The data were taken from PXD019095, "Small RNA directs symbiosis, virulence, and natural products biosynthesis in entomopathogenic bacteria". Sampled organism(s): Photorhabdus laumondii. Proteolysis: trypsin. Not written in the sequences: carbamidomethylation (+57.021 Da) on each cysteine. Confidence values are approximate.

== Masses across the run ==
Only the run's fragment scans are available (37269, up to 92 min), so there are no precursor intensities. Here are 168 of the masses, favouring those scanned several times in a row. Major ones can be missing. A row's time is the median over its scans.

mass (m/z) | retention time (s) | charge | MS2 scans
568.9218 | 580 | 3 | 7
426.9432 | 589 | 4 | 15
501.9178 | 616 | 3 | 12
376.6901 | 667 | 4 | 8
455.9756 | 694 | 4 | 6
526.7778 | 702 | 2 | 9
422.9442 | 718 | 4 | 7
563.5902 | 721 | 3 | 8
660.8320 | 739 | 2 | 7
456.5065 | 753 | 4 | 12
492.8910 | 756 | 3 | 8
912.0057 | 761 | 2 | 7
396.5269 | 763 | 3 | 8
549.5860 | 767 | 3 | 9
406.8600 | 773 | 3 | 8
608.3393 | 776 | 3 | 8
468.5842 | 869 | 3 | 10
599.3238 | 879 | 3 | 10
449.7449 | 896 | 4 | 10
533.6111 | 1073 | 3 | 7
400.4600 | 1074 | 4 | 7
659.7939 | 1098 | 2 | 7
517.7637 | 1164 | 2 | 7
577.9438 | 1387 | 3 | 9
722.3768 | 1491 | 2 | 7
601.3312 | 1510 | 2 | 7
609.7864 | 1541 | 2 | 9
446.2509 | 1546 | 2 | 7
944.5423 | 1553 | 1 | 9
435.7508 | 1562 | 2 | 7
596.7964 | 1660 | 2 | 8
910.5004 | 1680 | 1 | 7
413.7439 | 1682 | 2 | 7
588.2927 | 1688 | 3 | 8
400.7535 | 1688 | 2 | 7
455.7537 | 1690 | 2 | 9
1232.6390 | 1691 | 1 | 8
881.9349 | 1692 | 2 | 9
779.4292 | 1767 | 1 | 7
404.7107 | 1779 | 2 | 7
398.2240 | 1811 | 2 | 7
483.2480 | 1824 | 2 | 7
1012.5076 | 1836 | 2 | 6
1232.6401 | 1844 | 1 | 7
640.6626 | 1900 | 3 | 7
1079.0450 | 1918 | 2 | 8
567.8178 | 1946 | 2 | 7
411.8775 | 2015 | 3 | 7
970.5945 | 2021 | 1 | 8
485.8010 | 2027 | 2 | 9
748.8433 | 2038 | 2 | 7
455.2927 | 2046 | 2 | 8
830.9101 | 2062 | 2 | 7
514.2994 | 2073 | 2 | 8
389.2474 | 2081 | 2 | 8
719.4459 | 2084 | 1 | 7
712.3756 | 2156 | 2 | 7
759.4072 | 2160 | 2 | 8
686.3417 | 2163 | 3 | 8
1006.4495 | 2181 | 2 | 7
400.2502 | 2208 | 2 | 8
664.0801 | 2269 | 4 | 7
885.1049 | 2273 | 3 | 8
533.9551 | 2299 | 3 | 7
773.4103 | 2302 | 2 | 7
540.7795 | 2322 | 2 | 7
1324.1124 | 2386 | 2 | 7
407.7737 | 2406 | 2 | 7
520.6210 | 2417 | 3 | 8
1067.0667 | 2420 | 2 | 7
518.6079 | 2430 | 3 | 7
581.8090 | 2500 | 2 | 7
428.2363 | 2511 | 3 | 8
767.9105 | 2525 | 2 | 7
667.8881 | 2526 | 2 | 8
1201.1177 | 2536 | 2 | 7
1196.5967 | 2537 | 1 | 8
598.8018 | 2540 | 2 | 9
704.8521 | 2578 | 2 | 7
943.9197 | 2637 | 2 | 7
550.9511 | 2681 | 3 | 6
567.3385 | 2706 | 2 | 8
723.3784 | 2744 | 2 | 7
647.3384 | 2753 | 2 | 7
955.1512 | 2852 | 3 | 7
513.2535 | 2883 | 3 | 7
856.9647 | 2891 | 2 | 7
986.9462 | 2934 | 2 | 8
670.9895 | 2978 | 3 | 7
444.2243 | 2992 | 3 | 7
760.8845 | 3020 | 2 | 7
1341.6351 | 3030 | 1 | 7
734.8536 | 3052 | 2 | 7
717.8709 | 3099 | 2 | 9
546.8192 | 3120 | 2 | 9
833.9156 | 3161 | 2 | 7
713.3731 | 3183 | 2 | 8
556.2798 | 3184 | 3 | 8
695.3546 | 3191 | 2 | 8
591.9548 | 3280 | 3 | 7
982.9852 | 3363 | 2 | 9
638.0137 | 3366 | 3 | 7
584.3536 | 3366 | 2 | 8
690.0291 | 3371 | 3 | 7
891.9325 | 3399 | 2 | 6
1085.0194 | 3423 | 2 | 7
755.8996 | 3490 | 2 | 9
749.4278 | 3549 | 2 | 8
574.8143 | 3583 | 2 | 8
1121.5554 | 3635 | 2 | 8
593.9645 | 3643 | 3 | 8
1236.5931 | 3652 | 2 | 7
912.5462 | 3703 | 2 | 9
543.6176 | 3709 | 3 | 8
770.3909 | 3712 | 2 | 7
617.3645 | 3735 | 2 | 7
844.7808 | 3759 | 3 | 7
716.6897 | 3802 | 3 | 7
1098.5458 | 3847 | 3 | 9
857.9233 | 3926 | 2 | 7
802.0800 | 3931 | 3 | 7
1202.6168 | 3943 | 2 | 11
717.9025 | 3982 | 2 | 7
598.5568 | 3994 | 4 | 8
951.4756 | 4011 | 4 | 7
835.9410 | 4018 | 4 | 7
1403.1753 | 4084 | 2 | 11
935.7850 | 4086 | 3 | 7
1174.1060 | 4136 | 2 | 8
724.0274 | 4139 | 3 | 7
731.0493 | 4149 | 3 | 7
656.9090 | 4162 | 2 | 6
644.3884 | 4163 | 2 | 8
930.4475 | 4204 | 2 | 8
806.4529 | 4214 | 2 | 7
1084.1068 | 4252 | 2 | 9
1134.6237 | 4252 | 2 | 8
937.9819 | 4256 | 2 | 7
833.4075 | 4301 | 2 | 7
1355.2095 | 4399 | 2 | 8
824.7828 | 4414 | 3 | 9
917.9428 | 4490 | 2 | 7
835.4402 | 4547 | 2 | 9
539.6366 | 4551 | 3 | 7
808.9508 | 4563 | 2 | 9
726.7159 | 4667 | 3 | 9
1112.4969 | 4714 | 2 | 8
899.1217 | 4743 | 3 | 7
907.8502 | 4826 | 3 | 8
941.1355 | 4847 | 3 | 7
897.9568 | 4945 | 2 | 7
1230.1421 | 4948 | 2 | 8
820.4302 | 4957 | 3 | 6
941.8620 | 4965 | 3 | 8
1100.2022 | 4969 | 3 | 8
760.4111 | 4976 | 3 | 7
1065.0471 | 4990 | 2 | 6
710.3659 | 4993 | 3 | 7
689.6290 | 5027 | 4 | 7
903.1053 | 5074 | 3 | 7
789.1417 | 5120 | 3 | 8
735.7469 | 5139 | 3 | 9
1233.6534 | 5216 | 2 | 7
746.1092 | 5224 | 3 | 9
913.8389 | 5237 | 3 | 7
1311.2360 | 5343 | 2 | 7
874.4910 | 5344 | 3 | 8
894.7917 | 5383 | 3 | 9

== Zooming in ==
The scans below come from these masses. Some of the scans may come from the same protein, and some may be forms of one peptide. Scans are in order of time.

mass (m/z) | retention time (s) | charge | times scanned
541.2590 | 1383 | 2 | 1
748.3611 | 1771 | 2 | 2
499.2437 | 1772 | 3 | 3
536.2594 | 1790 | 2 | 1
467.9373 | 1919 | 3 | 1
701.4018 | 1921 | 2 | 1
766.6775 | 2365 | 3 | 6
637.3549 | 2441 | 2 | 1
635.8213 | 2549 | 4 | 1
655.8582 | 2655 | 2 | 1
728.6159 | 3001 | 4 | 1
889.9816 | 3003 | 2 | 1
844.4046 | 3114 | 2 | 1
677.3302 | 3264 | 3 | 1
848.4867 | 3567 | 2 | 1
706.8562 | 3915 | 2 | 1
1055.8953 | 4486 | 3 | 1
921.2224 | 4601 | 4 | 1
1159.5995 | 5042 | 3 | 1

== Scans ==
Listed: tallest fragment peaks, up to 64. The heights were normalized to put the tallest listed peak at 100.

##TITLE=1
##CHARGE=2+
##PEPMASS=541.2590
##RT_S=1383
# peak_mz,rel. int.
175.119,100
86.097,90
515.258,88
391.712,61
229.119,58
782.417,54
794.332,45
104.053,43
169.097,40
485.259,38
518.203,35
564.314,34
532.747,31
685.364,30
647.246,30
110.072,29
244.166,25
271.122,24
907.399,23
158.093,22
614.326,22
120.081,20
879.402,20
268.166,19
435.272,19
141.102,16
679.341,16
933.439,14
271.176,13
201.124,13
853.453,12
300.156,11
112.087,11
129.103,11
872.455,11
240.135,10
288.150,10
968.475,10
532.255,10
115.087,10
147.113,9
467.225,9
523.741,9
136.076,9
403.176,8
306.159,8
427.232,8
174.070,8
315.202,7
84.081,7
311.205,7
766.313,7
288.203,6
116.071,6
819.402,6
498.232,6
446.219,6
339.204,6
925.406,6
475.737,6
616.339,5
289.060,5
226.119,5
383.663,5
First choice: MRDDEFLR
How sure: secure
Competing matches: nothing close
Ion assignments: 175.119 y(1) | 86.097 L/I immonium | 104.053 M immonium | 518.203 b(4) | 564.314 y(4) | 532.747 precursor-17^2+ | 647.246 b(5) | 271.122 b(2)-17 | 907.399 b(7) | 158.093 y(1)-17 | 120.081 F immonium | 879.402 a(7) | 435.272 y(3) | 679.341 y(5) | 933.439 y(7)-17 | 271.176 y(2)-17 | 112.087 R-17 immonium | 288.150 b(2) | 532.255 precursor-18^2+ | 467.225 y(7)-17^2+ | 403.176 b(3) | 288.203 y(2) | 475.737 y(7)^2+
Likely interfering peptide: LDAPAVPNER, 2+, precursor 541.29. Ions: 229.119 b(2) | 300.156 b(3) | 515.258 y(4) | 614.326 y(5) | 685.364 y(6) | 782.417 y(7) | 853.453 y(8) | 968.475 y(9)

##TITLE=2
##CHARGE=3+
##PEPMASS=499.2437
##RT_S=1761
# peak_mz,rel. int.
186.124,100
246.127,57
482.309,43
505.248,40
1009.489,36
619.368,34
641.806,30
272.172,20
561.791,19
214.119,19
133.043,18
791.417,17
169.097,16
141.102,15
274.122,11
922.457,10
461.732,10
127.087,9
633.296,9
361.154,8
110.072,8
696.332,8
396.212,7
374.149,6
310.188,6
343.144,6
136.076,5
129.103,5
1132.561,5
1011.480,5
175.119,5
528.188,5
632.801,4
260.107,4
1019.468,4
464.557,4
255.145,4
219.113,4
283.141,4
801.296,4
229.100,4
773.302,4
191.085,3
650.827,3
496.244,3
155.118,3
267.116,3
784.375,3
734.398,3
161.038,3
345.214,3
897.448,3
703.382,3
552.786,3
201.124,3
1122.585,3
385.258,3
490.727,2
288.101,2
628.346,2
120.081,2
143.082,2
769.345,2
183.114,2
First choice: NVCISMGDHPIPR
How sure: secure
Competing matches: nothing close
Ion assignments: 186.124 a(2) | 246.127 int CI-28 | 482.309 y(4) | 505.248 y(9)^2+ | 1009.489 y(9) | 619.368 y(5) | 641.806 y(11)^2+ | 272.172 y(2) | 561.791 y(10)^2+ | 214.119 b(2) | 133.043 C(cam) immonium | 791.417 y(7) | 274.122 int CI | 922.457 y(8) | 461.732 y(8)^2+ | 633.296 y(11)-17^2+ | 361.154 int CIS | 110.072 H immonium | 396.212 y(7)^2+ | 374.149 b(3) | 310.188 y(5)^2+ | 343.144 int CIS-18 | 175.119 y(1) | 632.801 y(11)-18^2+ | 260.107 int VC | 255.145 y(2)-17 | 496.244 y(9)-18^2+ | 734.398 y(6) | 552.786 y(10)-18^2+ | 201.124 int IS | 385.258 y(3) | 183.114 int IS-18

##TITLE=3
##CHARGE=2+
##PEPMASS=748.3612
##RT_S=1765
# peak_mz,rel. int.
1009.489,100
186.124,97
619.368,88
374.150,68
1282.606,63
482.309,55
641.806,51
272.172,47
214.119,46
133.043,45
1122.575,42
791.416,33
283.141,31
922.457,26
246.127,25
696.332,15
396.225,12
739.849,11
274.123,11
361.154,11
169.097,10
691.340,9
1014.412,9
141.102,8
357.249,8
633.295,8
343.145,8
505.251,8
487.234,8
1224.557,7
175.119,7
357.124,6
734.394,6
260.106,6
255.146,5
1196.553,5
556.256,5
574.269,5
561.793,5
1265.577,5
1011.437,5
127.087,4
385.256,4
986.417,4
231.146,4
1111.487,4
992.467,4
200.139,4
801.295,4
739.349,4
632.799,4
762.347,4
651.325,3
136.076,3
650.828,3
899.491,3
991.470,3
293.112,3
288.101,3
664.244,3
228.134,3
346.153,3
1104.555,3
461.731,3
Same neutral mass as scan 2, in a different charge state and at about the same time. Recurring here: that scan's y(6), y(7), y(8), y(8)^2+, y(9), y(9)^2+, y(10)^2+ and y(11)^2+.
First choice: NVCISMGDHPIPR
How sure: secure
Competing matches: nothing close
Ion assignments: 1009.489 y(9) | 186.124 a(2) | 619.368 y(5) | 374.150 b(3) | 1282.606 y(11) | 482.309 y(4) | 641.806 y(11)^2+ | 272.172 y(2) | 214.119 b(2) | 133.043 C(cam) immonium | 1122.575 y(10) | 791.416 y(7) | 922.457 y(8) | 246.127 int CI-28 | 739.849 precursor-17^2+ | 274.123 int CI | 361.154 int CIS | 691.340 y(12)^2+ | 1014.412 b(9) | 633.295 y(11)-17^2+ | 343.145 int CIS-18 | 505.251 y(9)^2+ | 487.234 b(4) | 1224.557 b(11) | 175.119 y(1) | 357.124 b(3)-17 | 734.394 y(6) | 260.106 int VC | 255.146 y(2)-17 | 1196.553 a(11) | 574.269 b(5) | 561.793 y(10)^2+ | 1265.577 y(11)-17 | 385.256 y(3) | 986.417 a(9) | 992.467 y(9)-17 | 632.799 y(11)-18^2+ | 991.470 y(9)-18 | 346.153 a(3) | 1104.555 y(10)-18 | 461.731 y(8)^2+

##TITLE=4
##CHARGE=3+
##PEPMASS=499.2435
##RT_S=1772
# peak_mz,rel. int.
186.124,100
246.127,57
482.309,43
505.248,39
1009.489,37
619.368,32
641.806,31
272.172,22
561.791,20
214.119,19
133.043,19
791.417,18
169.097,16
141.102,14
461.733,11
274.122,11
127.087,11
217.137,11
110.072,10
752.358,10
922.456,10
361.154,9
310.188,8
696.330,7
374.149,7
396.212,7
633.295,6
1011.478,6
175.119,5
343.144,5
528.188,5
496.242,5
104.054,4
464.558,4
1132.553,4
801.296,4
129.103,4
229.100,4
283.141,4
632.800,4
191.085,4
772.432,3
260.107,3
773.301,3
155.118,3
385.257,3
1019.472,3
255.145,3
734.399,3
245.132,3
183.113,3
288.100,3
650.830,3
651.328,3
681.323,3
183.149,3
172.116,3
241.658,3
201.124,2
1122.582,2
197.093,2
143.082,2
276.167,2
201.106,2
The same precursor as scan 2 and at about the same time. Recurring here: that scan's y(7), y(7)^2+, y(8), y(8)^2+, y(9), y(9)^2+, y(10)^2+ and y(11)^2+.
First choice: NVCISMGDHPIPR
How sure: secure
Competing matches: nothing close
Ion assignments: 186.124 a(2) | 246.127 int CI-28 | 482.309 y(4) | 505.248 y(9)^2+ | 1009.489 y(9) | 619.368 y(5) | 641.806 y(11)^2+ | 272.172 y(2) | 561.791 y(10)^2+ | 214.119 b(2) | 133.043 C(cam) immonium | 791.417 y(7) | 461.733 y(8)^2+ | 274.122 int CI | 110.072 H immonium | 922.456 y(8) | 361.154 int CIS | 310.188 y(5)^2+ | 374.149 b(3) | 396.212 y(7)^2+ | 633.295 y(11)-17^2+ | 175.119 y(1) | 343.144 int CIS-18 | 496.242 y(9)-18^2+ | 104.054 M immonium | 632.800 y(11)-18^2+ | 260.107 int VC | 385.257 y(3) | 255.145 y(2)-17 | 734.399 y(6) | 183.113 int IS-18 | 241.658 y(4)^2+ | 201.124 int IS | 1122.582 y(10) | 197.093 b(2)-17

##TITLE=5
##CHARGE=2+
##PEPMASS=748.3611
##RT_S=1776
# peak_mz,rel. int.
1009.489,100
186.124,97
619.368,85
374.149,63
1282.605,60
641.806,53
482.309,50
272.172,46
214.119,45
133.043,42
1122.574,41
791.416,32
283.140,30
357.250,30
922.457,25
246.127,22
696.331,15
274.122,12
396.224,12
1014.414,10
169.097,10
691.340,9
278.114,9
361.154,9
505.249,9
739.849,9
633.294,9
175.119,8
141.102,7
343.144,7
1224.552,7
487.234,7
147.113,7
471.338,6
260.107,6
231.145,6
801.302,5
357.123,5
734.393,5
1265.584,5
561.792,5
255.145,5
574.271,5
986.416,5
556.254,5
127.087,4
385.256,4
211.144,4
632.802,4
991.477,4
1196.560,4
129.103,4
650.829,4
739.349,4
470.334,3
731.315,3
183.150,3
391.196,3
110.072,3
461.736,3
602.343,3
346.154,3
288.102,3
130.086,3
The same precursor as scan 3 and at about the same time. Shared peaks include scan 3's y(8)^2+, y(9), y(9)^2+, y(10), y(10)^2+, y(11), y(11)^2+ and y(12)^2+.
First choice: NVCISMGDHPIPR
How sure: secure
Competing matches: nothing close
Ion assignments: 1009.489 y(9) | 186.124 a(2) | 619.368 y(5) | 374.149 b(3) | 1282.605 y(11) | 641.806 y(11)^2+ | 482.309 y(4) | 272.172 y(2) | 214.119 b(2) | 133.043 C(cam) immonium | 1122.574 y(10) | 791.416 y(7) | 922.457 y(8) | 246.127 int CI-28 | 274.122 int CI | 1014.414 b(9) | 691.340 y(12)^2+ | 361.154 int CIS | 505.249 y(9)^2+ | 739.849 precursor-17^2+ | 633.294 y(11)-17^2+ | 175.119 y(1) | 343.144 int CIS-18 | 1224.552 b(11) | 487.234 b(4) | 260.107 int VC | 357.123 b(3)-17 | 734.393 y(6) | 1265.584 y(11)-17 | 561.792 y(10)^2+ | 255.145 y(2)-17 | 574.271 b(5) | 986.416 a(9) | 385.256 y(3) | 211.144 int PI | 632.802 y(11)-18^2+ | 991.477 y(9)-18 | 1196.560 a(11) | 183.150 int PI-28 | 110.072 H immonium | 461.736 y(8)^2+ | 602.343 y(5)-17 | 346.154 a(3)

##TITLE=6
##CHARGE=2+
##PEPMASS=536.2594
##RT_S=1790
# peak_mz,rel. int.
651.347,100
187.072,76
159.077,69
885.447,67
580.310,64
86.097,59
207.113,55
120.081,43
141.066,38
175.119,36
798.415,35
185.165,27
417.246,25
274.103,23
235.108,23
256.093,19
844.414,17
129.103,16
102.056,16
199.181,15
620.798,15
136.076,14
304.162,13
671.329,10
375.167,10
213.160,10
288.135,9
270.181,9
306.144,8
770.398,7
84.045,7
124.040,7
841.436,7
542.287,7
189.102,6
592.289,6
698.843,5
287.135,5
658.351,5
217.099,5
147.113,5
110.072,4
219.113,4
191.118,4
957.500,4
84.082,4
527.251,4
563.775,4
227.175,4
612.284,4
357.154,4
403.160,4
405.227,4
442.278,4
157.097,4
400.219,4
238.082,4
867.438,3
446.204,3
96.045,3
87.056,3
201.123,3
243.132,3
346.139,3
First choice: GESFAYIER
How sure: secure
Competing matches: nothing close
Ion assignments: 651.347 y(5) | 187.072 b(2) | 159.077 a(2) | 885.447 y(7) | 580.310 y(4) | 86.097 L/I immonium | 207.113 int SF-28 | 120.081 F immonium | 175.119 y(1) | 798.415 y(6) | 417.246 y(3) | 274.103 b(3) | 235.108 int SF | 256.093 b(3)-18 | 102.056 E immonium | 136.076 Y immonium | 304.162 y(2) | 288.135 int SFA-18 | 306.144 int SFA | 84.045 E-18 immonium | 287.135 y(2)-17 | 217.099 int SF-18 | 219.113 int FA | 191.118 int FA-28 | 527.251 precursor-18^2+ | 403.160 b(4)-18 | 400.219 y(3)-17 | 867.438 y(7)-18 | 243.132 int IE
Likely interfering peptide: VIGVGGGGGNAVEHMVR, 3+, precursor 536.95. Ions: 213.160 b(2) | 270.181 b(3) | 405.227 y(3) | 542.287 y(4) | 671.329 y(5) | 770.398 y(6) | 841.436 y(7)

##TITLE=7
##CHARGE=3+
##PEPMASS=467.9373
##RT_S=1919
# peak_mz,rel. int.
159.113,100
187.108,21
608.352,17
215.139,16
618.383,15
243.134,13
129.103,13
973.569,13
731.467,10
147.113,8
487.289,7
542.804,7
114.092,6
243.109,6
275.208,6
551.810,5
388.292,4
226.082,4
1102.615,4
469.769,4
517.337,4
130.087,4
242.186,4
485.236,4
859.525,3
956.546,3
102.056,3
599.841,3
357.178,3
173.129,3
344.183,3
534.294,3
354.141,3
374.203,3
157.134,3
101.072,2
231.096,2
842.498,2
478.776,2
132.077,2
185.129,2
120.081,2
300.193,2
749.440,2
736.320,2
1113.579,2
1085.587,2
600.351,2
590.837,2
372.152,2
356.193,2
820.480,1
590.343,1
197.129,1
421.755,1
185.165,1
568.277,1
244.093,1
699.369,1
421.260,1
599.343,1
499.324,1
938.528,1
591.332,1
First choice: SVLENQLTELKK
How sure: secure
Competing matches: nothing close
Ion assignments: 159.113 a(2) | 187.108 b(2) | 608.352 y(10)^2+ | 215.139 int LT | 618.383 y(5) | 243.134 int LE | 129.103 y(1)-18 | 973.569 y(8) | 731.467 y(6) | 147.113 y(1) | 487.289 y(8)^2+ | 542.804 y(9)-18^2+ | 243.109 int NQ | 275.208 y(2) | 551.810 y(9)^2+ | 388.292 y(3) | 226.082 int EN-18 | 1102.615 y(9) | 517.337 y(4) | 130.087 y(1)-17 | 242.186 int LK | 485.236 int LENQ | 859.525 y(7) | 956.546 y(8)-17 | 102.056 E immonium | 599.841 y(10)-17^2+ | 357.178 int LEN | 344.183 int LTE | 354.141 int ENQ-18 | 101.072 Q immonium | 231.096 int TE | 842.498 y(7)-17 | 478.776 y(8)-17^2+ | 300.193 b(3) | 1085.587 y(9)-17 | 600.351 y(10)-17^2+ 13C | 372.152 int ENQ | 356.193 int NQL | 197.129 int LT-18 | 421.755 y(7)-17^2+ | 244.093 int EN | 421.260 y(7)-18^2+ | 599.343 y(10)-18^2+ | 499.324 y(4)-18

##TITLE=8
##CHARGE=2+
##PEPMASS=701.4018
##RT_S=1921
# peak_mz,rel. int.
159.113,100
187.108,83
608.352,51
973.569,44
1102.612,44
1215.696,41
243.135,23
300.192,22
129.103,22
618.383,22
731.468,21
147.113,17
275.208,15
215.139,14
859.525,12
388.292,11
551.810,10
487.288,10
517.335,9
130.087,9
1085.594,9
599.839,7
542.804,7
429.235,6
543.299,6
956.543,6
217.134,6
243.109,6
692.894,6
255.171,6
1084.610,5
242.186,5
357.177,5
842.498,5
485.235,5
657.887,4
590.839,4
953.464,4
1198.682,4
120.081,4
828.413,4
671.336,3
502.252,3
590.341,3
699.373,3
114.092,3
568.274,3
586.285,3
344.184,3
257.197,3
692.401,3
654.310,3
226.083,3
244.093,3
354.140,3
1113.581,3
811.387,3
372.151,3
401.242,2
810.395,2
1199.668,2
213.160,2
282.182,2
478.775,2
The same neutral mass as scan 7, at another charge and at about the same time. The peaks in common include scan 7's y(5), y(6), y(7), y(8), y(8)^2+, y(9), y(9)^2+ and y(10)^2+.
First choice: SVLENQLTELKK
How sure: secure
Competing matches: nothing close
Ion assignments: 159.113 a(2) | 187.108 b(2) | 608.352 y(10)^2+ | 973.569 y(8) | 1102.612 y(9) | 1215.696 y(10) | 243.135 int LE | 300.192 b(3) | 129.103 y(1)-18 | 618.383 y(5) | 731.468 y(6) | 147.113 y(1) | 275.208 y(2) | 215.139 int LT | 859.525 y(7) | 388.292 y(3) | 551.810 y(9)^2+ | 487.288 y(8)^2+ | 517.335 y(4) | 130.087 y(1)-17 | 1085.594 y(9)-17 | 599.839 y(10)-17^2+ | 542.804 y(9)-18^2+ | 429.235 b(4) | 543.299 y(9)-18^2+ 13C | 956.543 y(8)-17 | 243.109 int NQ | 692.894 precursor-17^2+ | 1084.610 y(9)-18 | 242.186 int LK | 357.177 int LEN | 842.498 y(7)-17 | 485.235 int LENQ | 657.887 y(11)^2+ | 671.336 b(6) | 344.184 int LTE | 257.197 y(2)-18 | 692.401 precursor-18^2+ | 654.310 b(6)-17 | 226.083 int EN-18 | 244.093 int EN | 354.140 int ENQ-18 | 372.151 int ENQ | 401.242 a(4) | 213.160 int VL | 282.182 b(3)-18 | 478.775 y(8)-17^2+

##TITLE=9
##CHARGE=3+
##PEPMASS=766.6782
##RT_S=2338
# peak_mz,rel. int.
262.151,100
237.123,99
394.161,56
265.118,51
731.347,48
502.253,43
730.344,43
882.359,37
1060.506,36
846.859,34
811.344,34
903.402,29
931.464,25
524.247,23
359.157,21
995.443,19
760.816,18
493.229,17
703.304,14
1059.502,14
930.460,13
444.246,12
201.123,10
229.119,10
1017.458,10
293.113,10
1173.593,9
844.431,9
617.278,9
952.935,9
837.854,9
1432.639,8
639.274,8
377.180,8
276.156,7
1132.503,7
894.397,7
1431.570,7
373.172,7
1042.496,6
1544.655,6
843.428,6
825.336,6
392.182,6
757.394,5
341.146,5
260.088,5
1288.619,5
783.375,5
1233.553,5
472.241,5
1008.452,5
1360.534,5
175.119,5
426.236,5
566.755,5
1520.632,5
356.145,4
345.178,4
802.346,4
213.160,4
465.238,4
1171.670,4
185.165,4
First choice: none found
Some peaks fit a peptide that may have been co-isolated: VGSDIESLPMPEEK, 2+, precursor 765.87. Ions: 276.156 y(2) | 359.157 b(4) | 472.241 b(5) | 502.253 y(4) | 730.344 y(6) | 843.428 y(7) | 930.460 y(8) | 1059.502 y(9)

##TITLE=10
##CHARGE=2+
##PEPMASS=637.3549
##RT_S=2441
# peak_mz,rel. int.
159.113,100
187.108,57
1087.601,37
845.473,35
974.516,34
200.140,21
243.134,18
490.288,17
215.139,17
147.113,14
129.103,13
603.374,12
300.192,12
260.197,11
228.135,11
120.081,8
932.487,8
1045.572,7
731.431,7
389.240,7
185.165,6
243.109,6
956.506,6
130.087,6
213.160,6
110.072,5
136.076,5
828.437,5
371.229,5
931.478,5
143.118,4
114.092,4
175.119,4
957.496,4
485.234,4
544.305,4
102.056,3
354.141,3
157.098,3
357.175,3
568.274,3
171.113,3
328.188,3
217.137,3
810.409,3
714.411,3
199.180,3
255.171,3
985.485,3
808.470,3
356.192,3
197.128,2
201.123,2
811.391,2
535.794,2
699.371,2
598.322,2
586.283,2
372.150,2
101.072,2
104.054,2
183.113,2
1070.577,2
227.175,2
Compared with scan 8, this peptide measures about 128.09 Da lighter. Recurring here: scan 8's b(2), b(3) and y(1). Moved by the same mass: that scan's y(3) to 260.197 (y(2) here), y(4) to 389.240 (y(3) here), y(5) to 490.288 (y(4) here), y(6) to 603.374 (y(5) here), y(7) to 731.431 (y(6) here).
First choice: SVLENQLTELK
How sure: secure
Competing matches: nothing close
Ion assignments: 159.113 a(2) | 187.108 b(2) | 1087.601 y(9) | 845.473 y(7) | 974.516 y(8) | 243.134 int LE | 490.288 y(4) | 215.139 int LT | 147.113 y(1) | 129.103 y(1)-18 | 603.374 y(5) | 300.192 b(3) | 260.197 y(2) | 731.431 y(6) | 389.240 y(3) | 185.165 int VL-28 | 243.109 int NQ | 956.506 y(8)-18 | 130.087 y(1)-17 | 213.160 int VL | 371.229 y(3)-18 | 957.496 y(8)-17 | 485.234 int LENQ | 544.305 y(9)^2+ | 102.056 E immonium | 354.141 int ENQ-18 | 357.175 int LEN | 714.411 y(6)-17 | 356.192 int NQL | 197.128 int LT-18 | 535.794 y(9)-17^2+ | 372.150 int ENQ | 101.072 Q immonium | 1070.577 y(9)-17

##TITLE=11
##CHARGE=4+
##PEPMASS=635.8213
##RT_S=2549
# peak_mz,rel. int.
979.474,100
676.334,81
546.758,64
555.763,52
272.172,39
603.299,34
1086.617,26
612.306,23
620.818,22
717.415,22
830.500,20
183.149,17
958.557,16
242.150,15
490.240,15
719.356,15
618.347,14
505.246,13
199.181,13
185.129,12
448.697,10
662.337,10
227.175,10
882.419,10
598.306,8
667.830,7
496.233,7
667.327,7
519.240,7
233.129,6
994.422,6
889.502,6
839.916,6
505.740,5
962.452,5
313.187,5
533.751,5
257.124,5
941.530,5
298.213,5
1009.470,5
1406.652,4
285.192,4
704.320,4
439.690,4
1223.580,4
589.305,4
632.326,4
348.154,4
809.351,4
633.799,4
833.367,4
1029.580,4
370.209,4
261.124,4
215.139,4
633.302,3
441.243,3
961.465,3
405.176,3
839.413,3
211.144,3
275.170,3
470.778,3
First choice: VRDDEGHSLTIQPLPYSLNEEK
How sure: secure
Competing matches: nothing close
Ion assignments: 979.474 y(8) | 676.334 b(12)^2+ | 546.758 b(10)-18^2+ | 555.763 b(10)^2+ | 603.299 b(11)-18^2+ | 612.306 b(11)^2+ | 183.149 int PL-28 | 490.240 y(8)^2+ | 719.356 y(6) | 448.697 b(8)^2+ | 882.419 y(7) | 667.830 b(12)-18^2+ 13C | 496.233 b(9)-18^2+ | 667.327 b(12)-18^2+ | 519.240 y(4) | 233.129 int PY-28 | 962.452 y(8)-17 | 1009.470 b(9) | 704.320 int PYSLNE | 439.690 b(8)-18^2+ | 632.326 y(5) | 348.154 int PYS | 809.351 b(7) | 261.124 int PY | 215.139 int LT | 961.465 y(8)-18 | 405.176 b(7)^2+ | 211.144 int PL
Likely interfering peptide: ALGAQLVLTEGAK, 2+, precursor 635.87. Ions: 185.129 b(2) | 242.150 b(3) | 275.170 y(3) | 313.187 b(4) | 441.243 b(5) | 618.347 y(6) | 717.415 y(7) | 830.500 y(8) | 958.557 y(9) | 1086.617 y(11)

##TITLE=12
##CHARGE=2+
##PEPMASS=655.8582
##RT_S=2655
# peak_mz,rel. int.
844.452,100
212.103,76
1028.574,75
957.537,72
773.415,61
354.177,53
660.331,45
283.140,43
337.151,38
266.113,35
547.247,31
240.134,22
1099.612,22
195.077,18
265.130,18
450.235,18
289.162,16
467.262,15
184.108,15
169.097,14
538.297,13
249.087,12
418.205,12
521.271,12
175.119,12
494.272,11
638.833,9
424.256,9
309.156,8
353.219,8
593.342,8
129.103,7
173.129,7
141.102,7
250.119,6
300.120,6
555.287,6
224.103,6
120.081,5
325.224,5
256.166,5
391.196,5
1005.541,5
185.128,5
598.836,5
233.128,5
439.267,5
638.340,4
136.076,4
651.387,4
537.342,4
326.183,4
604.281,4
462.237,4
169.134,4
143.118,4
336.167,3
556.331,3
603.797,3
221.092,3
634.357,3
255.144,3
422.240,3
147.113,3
First choice: NPAALALIEENR
How sure: secure
Competing matches: nothing close
Ion assignments: 844.452 y(7) | 212.103 b(2) | 1028.574 y(9) | 957.537 y(8) | 773.415 y(6) | 354.177 b(4) | 660.331 y(5) | 283.140 b(3) | 337.151 b(4)-17 | 266.113 b(3)-17 | 547.247 y(4) | 240.134 int PAA | 1099.612 y(10) | 195.077 b(2)-17 | 265.130 b(3)-18 | 450.235 b(5)-17 | 289.162 y(2) | 467.262 b(5) | 184.108 a(2) | 169.097 int PA | 538.297 b(6) | 418.205 y(3) | 521.271 b(6)-17 | 175.119 y(1) | 424.256 int PAALA | 353.219 int PAAL | 141.102 int PA-28 | 256.166 int AAL | 185.128 int AL | 598.836 y(11)^2+ | 439.267 a(5) | 651.387 b(7) | 537.342 int PAALAL | 326.183 a(4) | 336.167 b(4)-18 | 634.357 b(7)-17 | 255.144 a(3)

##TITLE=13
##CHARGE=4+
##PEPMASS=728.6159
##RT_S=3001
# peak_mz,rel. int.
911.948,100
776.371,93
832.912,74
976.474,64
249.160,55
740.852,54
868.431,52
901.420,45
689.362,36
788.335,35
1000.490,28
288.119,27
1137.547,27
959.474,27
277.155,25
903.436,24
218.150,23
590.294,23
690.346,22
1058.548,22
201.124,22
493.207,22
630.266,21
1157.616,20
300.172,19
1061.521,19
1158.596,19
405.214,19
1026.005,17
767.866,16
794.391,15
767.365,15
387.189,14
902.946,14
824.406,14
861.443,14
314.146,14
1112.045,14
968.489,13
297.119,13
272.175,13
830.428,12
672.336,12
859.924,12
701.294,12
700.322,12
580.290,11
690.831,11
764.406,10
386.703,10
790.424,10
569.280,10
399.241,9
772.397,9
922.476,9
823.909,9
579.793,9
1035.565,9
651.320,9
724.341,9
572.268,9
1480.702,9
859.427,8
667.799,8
First choice: YLQGQVTADISALATNQHVLSAHCDAK
How sure: secure
Competing matches: nothing close
Ion assignments: 911.948 y(17)^2+ | 776.371 y(14)^2+ | 832.912 y(15)^2+ | 976.474 b(9) | 249.160 a(2) | 740.852 y(13)^2+ | 868.431 y(16)^2+ | 901.420 y(8) | 689.362 b(6) | 788.335 y(7) | 1000.490 y(9) | 288.119 int TAD | 1137.547 y(10) | 277.155 b(2) | 903.436 y(17)-17^2+ | 218.150 y(2) | 590.294 b(5) | 201.124 y(2)-17 | 493.207 y(4) | 630.266 y(5) | 1061.521 y(20)^2+ | 405.214 b(3) | 1026.005 y(19)^2+ | 767.866 y(14)-18^2+ 13C | 767.365 y(14)-18^2+ | 387.189 int VTAD | 902.946 y(17)-18^2+ | 824.406 y(15)-17^2+ | 861.443 b(8) | 314.146 int QGQ | 1112.045 y(21)^2+ | 968.489 y(18)^2+ | 672.336 b(6)-17 | 859.924 y(16)-17^2+ | 569.280 y(10)^2+ | 772.397 b(7)-18 | 823.909 y(15)-18^2+ | 1480.702 y(13) | 859.427 y(16)-18^2+

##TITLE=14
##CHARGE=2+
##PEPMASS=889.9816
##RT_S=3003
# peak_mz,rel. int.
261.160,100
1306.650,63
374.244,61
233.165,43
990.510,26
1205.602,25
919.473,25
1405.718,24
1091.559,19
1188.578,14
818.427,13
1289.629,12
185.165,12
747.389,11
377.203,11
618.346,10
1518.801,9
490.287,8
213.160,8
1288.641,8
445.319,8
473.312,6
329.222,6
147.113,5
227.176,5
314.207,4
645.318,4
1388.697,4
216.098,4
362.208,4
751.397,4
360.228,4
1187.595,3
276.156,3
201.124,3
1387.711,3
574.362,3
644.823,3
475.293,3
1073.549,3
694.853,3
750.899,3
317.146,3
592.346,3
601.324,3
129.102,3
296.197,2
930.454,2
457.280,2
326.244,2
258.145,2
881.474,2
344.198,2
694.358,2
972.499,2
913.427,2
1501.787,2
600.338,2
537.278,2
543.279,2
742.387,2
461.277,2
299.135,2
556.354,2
First choice: FLLVTNTATAEQLTEK
How sure: secure
Competing matches: nothing close
Ion assignments: 261.160 b(2) | 1306.650 y(12) | 374.244 b(3) | 233.165 a(2) | 990.510 y(9) | 1205.602 y(11) | 919.473 y(8) | 1405.718 y(13) | 1091.559 y(10) | 1188.578 y(11)-17 | 818.427 y(7) | 1289.629 y(12)-18 13C | 185.165 int LV-28 | 747.389 y(6) | 377.203 y(3) | 618.346 y(5) | 1518.801 y(14) | 490.287 y(4) | 213.160 int LV | 1288.641 y(12)-18 | 445.319 a(4) | 473.312 b(4) | 147.113 y(1) | 227.176 int LL | 314.207 int LVT | 645.318 y(12)-17^2+ | 1388.697 y(13)-17 | 216.098 int TN | 751.397 y(14)-17^2+ | 1187.595 y(11)-18 | 276.156 y(2) | 201.124 int VT | 1387.711 y(13)-18 | 574.362 b(5) | 644.823 y(12)-18^2+ | 1073.549 y(10)-18 | 694.853 y(13)-17^2+ | 750.899 y(14)-18^2+ | 317.146 int TNT | 601.324 y(5)-17 | 129.102 y(1)-18 | 296.197 int LVT-18 | 326.244 int LLV | 258.145 y(2)-18 | 881.474 precursor-17^2+ | 694.358 y(13)-18^2+ | 972.499 y(9)-18 | 1501.787 y(14)-17 | 600.338 y(5)-18 | 537.278 y(10)-18^2+ | 299.135 int TNT-18 | 556.354 b(5)-18

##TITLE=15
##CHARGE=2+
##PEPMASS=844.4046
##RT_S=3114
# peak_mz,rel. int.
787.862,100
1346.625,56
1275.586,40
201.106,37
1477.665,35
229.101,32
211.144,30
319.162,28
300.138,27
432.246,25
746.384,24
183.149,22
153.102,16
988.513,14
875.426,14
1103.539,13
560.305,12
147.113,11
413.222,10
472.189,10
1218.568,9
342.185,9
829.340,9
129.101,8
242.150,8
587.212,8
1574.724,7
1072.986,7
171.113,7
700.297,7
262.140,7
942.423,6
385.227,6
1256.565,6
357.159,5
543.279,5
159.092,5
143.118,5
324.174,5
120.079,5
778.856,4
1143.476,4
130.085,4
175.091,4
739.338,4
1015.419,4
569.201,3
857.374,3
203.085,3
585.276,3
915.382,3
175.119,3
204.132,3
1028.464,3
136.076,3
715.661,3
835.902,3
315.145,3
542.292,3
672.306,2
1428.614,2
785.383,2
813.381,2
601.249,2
First choice: IPMAGDDLEWQLGDK
How sure: secure
Competing matches: nothing close
Ion assignments: 787.862 y(14)^2+ | 1346.625 y(12) | 1275.586 y(11) | 201.106 int PM-28 | 1477.665 y(13) | 229.101 int PM | 211.144 b(2) | 319.162 y(3) | 300.138 int PMA | 432.246 y(4) | 746.384 y(6) | 183.149 a(2) | 988.513 y(8) | 875.426 y(7) | 1103.539 y(9) | 560.305 y(5) | 147.113 y(1) | 413.222 b(4) | 472.189 int PMAGD | 1218.568 y(10) | 342.185 b(3) | 129.101 y(1)-18 | 242.150 int QL | 587.212 int PMAGDD | 1574.724 y(14) | 171.113 int LG | 700.297 b(7) | 262.140 y(2) | 942.423 b(9) | 385.227 a(4) | 1256.565 b(11) | 357.159 int PMAG | 543.279 y(5)-17 | 159.092 W immonium | 143.118 int LG-28 | 324.174 b(3)-18 | 778.856 y(14)-18^2+ | 130.085 y(1)-17 | 175.091 int MA-28 | 739.338 y(13)^2+ | 203.085 int MA | 585.276 b(6) | 315.145 int WQ | 542.292 y(5)-18 | 672.306 a(7) | 785.383 a(8) | 813.381 b(8)

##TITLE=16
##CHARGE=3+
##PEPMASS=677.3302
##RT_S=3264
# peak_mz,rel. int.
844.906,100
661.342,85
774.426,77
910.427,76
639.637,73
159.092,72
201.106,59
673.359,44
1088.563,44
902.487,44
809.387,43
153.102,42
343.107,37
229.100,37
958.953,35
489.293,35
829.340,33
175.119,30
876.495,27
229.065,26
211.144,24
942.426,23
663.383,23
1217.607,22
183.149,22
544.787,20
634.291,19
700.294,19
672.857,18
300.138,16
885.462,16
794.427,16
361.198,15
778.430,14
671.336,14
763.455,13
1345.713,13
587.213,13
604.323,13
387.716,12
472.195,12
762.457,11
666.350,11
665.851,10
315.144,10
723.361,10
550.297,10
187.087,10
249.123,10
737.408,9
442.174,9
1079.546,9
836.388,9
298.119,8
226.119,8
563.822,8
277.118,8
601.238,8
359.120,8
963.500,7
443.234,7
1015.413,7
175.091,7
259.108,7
Against scan 15, the neutral mass is about 342.17 Da heavier. Shared peaks include scan 15's b(2), b(7) and b(9). Shifted by that mass: scan 15's y(1) to 489.293 (y(3) here), y(2) to 604.323 (y(4) here), y(3) to 661.342 (y(5) here), y(4) to 774.426 (y(6) here), y(5) to 902.487 (y(7) here).
First choice: IPMAGDDLEWQLGDKWR
How sure: secure
Competing matches: nothing close
Ion assignments: 844.906 y(14)^2+ | 661.342 y(5) | 774.426 y(6) | 910.427 y(15)^2+ | 639.637 y(16)^3+ | 159.092 W immonium | 201.106 int PM-28 | 1088.563 y(8) | 902.487 y(7) | 809.387 y(13)^2+ | 229.100 int PM | 958.953 y(16)^2+ | 489.293 y(3) | 175.119 y(1) | 211.144 b(2) | 942.426 b(9) | 1217.607 y(9) | 183.149 a(2) | 544.787 y(8)^2+ | 700.294 b(7) | 300.138 int PMA | 885.462 y(7)-17 | 361.198 y(2) | 587.213 int PMAGDD | 604.323 y(4) | 387.716 y(6)^2+ | 666.350 y(10)^2+ 13C | 665.851 y(10)^2+ | 315.144 int WQ | 723.361 y(11)^2+ | 836.388 y(14)-17^2+ | 359.120 int AGDD | 443.234 y(7)-17^2+

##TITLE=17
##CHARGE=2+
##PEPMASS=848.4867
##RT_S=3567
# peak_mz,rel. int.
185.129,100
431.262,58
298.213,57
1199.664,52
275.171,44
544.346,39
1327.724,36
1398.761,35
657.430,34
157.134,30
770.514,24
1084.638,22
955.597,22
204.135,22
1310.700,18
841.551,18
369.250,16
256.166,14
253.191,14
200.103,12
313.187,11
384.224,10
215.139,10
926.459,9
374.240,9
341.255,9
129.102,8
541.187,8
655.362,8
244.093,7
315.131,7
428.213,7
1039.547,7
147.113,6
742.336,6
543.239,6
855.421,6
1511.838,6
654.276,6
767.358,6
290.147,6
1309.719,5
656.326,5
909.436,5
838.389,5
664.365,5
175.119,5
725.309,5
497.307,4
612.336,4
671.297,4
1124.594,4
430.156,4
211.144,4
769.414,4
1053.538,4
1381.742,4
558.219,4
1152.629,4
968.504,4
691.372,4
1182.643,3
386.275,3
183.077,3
First choice: IALAQDENALLLGVAGK
How sure: secure
Competing matches: nothing close
Ion assignments: 185.129 b(2) | 431.262 y(5) | 298.213 b(3) | 1199.664 y(12) | 275.171 y(3) | 544.346 y(6) | 1327.724 y(13) | 1398.761 y(14) | 657.430 y(7) | 157.134 a(2) | 770.514 y(8) | 1084.638 y(11) | 955.597 y(10) | 204.135 y(2) | 1310.700 y(13)-17 | 841.551 y(9) | 369.250 b(4) | 256.166 int ALA | 200.103 int AQ | 313.187 int LAQ | 384.224 int ALAQ | 926.459 b(9) | 374.240 y(4) | 341.255 a(4) | 129.102 y(1)-18 | 655.362 y(13)-18^2+ | 244.093 int QD | 315.131 int AQD | 428.213 int LAQD | 1039.547 b(10) | 147.113 y(1) | 855.421 b(8) | 1511.838 y(15) | 1309.719 y(13)-18 | 909.436 b(9)-17 | 838.389 b(8)-17 | 664.365 y(13)^2+ | 497.307 b(5) | 612.336 b(6) | 430.156 int DENA | 1381.742 y(14)-17 | 1152.629 b(11) | 691.372 y(14)-17^2+ | 1182.643 y(12)-17

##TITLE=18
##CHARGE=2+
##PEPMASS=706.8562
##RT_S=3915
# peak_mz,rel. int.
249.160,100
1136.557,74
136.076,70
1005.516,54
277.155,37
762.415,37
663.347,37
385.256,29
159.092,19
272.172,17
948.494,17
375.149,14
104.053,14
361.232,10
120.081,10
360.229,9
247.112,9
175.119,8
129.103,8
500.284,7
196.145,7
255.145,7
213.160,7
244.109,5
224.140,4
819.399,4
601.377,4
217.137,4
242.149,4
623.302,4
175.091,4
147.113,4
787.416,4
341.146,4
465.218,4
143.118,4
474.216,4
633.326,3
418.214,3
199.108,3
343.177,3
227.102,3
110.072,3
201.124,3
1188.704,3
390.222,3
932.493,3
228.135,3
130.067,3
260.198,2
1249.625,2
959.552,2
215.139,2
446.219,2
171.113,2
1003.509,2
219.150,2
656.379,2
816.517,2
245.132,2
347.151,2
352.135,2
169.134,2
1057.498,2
First choice: YIMGWVYDIPR
How sure: secure
Competing matches: nothing close
Ion assignments: 249.160 a(2) | 1136.557 y(9) | 136.076 Y immonium | 1005.516 y(8) | 277.155 b(2) | 762.415 y(6) | 663.347 y(5) | 385.256 y(3) | 159.092 W immonium | 272.172 y(2) | 948.494 y(7) | 375.149 int MGW | 104.053 M immonium | 175.119 y(1) | 500.284 y(4) | 255.145 y(2)-17 | 244.109 int GW | 217.137 int IM-28 | 465.218 b(4) | 474.216 int MGWV | 343.177 int GWV | 245.132 int IM

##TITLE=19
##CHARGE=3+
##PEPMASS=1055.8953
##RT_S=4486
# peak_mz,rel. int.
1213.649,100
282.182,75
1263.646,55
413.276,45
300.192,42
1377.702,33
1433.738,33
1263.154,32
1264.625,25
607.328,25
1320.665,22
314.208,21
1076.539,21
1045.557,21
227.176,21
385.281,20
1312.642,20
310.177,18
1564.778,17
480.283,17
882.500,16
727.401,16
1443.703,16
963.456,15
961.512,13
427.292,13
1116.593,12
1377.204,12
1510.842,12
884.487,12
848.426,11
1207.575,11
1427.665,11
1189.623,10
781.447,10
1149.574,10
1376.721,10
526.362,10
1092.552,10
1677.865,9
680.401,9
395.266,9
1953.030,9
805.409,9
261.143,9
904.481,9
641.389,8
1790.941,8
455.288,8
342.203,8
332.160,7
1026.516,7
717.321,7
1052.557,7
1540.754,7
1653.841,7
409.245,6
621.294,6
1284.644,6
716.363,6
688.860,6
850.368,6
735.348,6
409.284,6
First choice: VSLLIDPIDGTHNLLMGYPAYTTSIAVYK
How sure: secure
Competing matches: nothing close
Ion assignments: 1213.649 y(11) | 282.182 b(3)-18 | 1263.646 y(23)^2+ 13C | 413.276 b(4) | 300.192 b(3) | 1377.702 y(25)^2+ 13C | 1433.738 y(13) | 1263.154 y(23)^2+ | 607.328 y(11)^2+ | 1320.665 y(24)^2+ | 314.208 int SLL | 1045.557 y(9) | 385.281 a(4) | 310.177 y(2) | 1564.778 y(14) | 480.283 y(4) | 882.500 y(8) | 427.292 int SLLI | 1116.593 y(10) | 1377.204 y(25)^2+ | 781.447 y(7) | 1149.574 y(21)-17^2+ | 1376.721 y(12) | 526.362 b(5) | 1677.865 y(15) | 680.401 y(6) | 395.266 b(4)-18 | 1953.030 b(18) | 641.389 b(6) | 1790.941 y(16) | 342.203 int LID | 332.160 int YPA | 1052.557 b(20)-17^2+ | 409.245 y(3) | 621.294 int PIDGTH | 688.860 y(12)^2+
Likely interfering peptide: ILVESGQPVEFDEPLVVIE, 2+, precursor 1056.56. Ions: 227.176 b(2) | 261.143 y(2) | 455.288 b(4) | 727.401 b(7) | 1443.703 b(13) | 1540.754 b(14) | 1653.841 b(15)

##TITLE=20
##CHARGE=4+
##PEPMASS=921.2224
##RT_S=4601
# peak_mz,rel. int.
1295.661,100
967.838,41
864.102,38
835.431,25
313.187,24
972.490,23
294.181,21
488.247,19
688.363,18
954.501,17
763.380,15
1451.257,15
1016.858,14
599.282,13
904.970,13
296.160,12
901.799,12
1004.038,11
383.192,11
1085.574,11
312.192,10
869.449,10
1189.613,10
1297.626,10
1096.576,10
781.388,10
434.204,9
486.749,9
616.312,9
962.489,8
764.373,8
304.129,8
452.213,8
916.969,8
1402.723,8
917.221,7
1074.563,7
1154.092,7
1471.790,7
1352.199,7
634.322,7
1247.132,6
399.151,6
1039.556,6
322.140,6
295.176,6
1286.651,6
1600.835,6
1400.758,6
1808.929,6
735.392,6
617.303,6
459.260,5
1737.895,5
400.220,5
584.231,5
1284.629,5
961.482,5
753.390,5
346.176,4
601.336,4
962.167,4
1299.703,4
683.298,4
First choice: QALSSFFPTLPDADNAVVAHEATTLLHFSLPSER
How sure: secure
Competing matches: nothing close
Ion assignments: 1295.661 y(24)^2+ | 967.838 y(27)^3+ | 864.102 y(24)^3+ | 835.431 y(7) | 313.187 b(3) | 972.490 y(8) | 294.181 int PTL-18 | 488.247 y(4) | 688.363 y(6) | 954.501 y(17)^2+ | 763.380 b(7)-18 | 1451.257 y(27)^2+ | 1016.858 y(28)^3+ | 904.970 y(16)^2+ | 296.160 b(3)-17 | 901.799 y(25)^3+ | 1004.038 y(18)^2+ | 383.192 b(4)-17 | 1085.574 y(9) | 312.192 int PTL | 869.449 y(15)^2+ | 1096.576 y(20)^2+ | 781.388 b(7) | 486.749 y(8)^2+ | 616.312 b(6)-18 | 764.373 b(7)-18 13C | 304.129 int SSF-18 | 916.969 precursor-17^4+ | 1402.723 y(26)^2+ | 917.221 precursor-17^4+ 13C | 1074.563 b(10)-18 | 1154.092 y(21)^2+ | 1471.790 y(13) | 1352.199 y(25)^2+ | 634.322 b(6) | 1247.132 y(23)^2+ | 399.151 int PDAD | 1039.556 y(19)^2+ | 322.140 int SSF | 295.176 b(3)-18 | 1286.651 b(12)-18 | 1600.835 y(14) | 1400.758 y(12) | 1808.929 y(16) | 459.260 int FPTL | 1737.895 y(15) | 400.220 b(4) | 584.231 int PDADNA | 961.482 b(9)-18 | 753.390 a(7) | 346.176 int FPT | 601.336 y(5) | 1299.703 y(11)

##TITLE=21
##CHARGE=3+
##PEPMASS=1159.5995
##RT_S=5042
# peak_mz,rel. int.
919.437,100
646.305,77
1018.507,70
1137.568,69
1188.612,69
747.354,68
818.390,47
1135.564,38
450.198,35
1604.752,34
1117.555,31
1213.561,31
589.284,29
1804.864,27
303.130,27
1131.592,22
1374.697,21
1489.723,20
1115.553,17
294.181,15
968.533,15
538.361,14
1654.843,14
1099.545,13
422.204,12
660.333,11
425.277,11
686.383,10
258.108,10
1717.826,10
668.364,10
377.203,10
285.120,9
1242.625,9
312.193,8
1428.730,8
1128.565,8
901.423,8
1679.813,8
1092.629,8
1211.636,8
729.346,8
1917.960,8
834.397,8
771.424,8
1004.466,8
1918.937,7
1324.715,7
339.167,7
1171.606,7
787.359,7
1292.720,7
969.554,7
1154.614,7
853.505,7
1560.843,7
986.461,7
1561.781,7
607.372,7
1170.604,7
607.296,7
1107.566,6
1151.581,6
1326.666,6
First choice: SSQFPLSSSTLPLTLISLDDWGLVTATGPDTEK
How sure: secure
Competing matches: nothing close
Ion assignments: 919.437 y(9) | 646.305 y(6) | 1018.507 y(10) | 1188.612 y(12) | 818.390 y(8) | 1135.564 b(11) | 450.198 b(4) | 1604.752 y(15) | 1117.555 b(11)-18 | 589.284 y(5) | 1804.864 y(17) | 303.130 b(3) | 1131.592 y(11) | 1374.697 y(13) | 1489.723 y(14) | 294.181 int TLP-18 | 538.361 int PLTLI | 422.204 a(4) | 660.333 b(6) | 425.277 int TLPL | 1717.826 y(16) | 377.203 y(3) | 285.120 b(3)-18 | 312.193 int TLP | 1428.730 b(14)-18 | 901.423 y(9)-18 | 1917.960 y(18) | 834.397 b(8) | 1004.466 b(10)-18 | 1918.937 y(18) 13C | 1171.606 y(22)^2+ | 1170.604 y(12)-18 | 1107.566 a(11)

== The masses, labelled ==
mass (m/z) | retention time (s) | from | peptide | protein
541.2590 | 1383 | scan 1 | MRDDEFLR | Decarboxylating cobalt-precorrin-6B (C(15))-methyltransferase (A0A6L9JN40)
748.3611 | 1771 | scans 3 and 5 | NVCISMGDHPIPR | hpaE
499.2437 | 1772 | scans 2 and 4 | NVCISMGDHPIPR | hpaE
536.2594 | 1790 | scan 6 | GESFAYIER | plu3556
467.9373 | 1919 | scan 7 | SVLENQLTELKK | plu3556
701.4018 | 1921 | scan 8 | SVLENQLTELKK | plu3556
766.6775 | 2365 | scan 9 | unassigned | -
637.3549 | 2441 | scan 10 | SVLENQLTELK | plu3556
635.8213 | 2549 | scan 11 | VRDDEGHSLTIQPLPYSLNEEK | plu3556
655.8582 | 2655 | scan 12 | NPAALALIEENR | Decarboxylating cobalt-precorrin-6B (C(15))-methyltransferase (A0A6L9JN40)
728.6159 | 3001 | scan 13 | YLQGQVTADISALATNQHVLSAHCDAK | plu3556
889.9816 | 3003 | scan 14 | FLLVTNTATAEQLTEK | plu3556
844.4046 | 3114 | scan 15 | IPMAGDDLEWQLGDK | plu3556
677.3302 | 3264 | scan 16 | IPMAGDDLEWQLGDKWR | plu3556
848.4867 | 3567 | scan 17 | IALAQDENALLLGVAGK | plu3556
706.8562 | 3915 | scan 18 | YIMGWVYDIPR | Inositol monophosphatase family protein (A0A6L9JIF3)
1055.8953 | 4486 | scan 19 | VSLLIDPIDGTHNLLMGYPAYTTSIAVYK | Inositol monophosphatase family protein (A0A6L9JIF3)
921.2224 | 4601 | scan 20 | QALSSFFPTLPDADNAVVAHEATTLLHFSLPSER | plu3556
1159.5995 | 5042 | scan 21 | SSQFPLSSSTLPLTLISLDDWGLVTATGPDTEK | plu3556

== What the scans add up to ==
- Scans 1 and 12: 2 peptides of Decarboxylating cobalt-precorrin-6B (C(15))-methyltransferase (GPY51_10595, A0A6L9JN40). These scans cover residues 1-8 and 64-75 of its 189 residues.
- Scans 6, 7, 8, 10, 11, 13, 14, 15, 16, 17, 20 and 21: 11 peptides of tRNA-modifying protein YgfZ (plu3556, Q7N1C0). These scans cover residues 8-67, 80-88, 90-101, 108-124, 128-177, 258-274 and 308-329 of its 329 residues.
- Scans 18 and 19: 2 peptides of Inositol monophosphatase family protein (GPY51_03200, A0A6L9JIF3). These scans cover residues 88-116 and 120-130 of its 281 residues.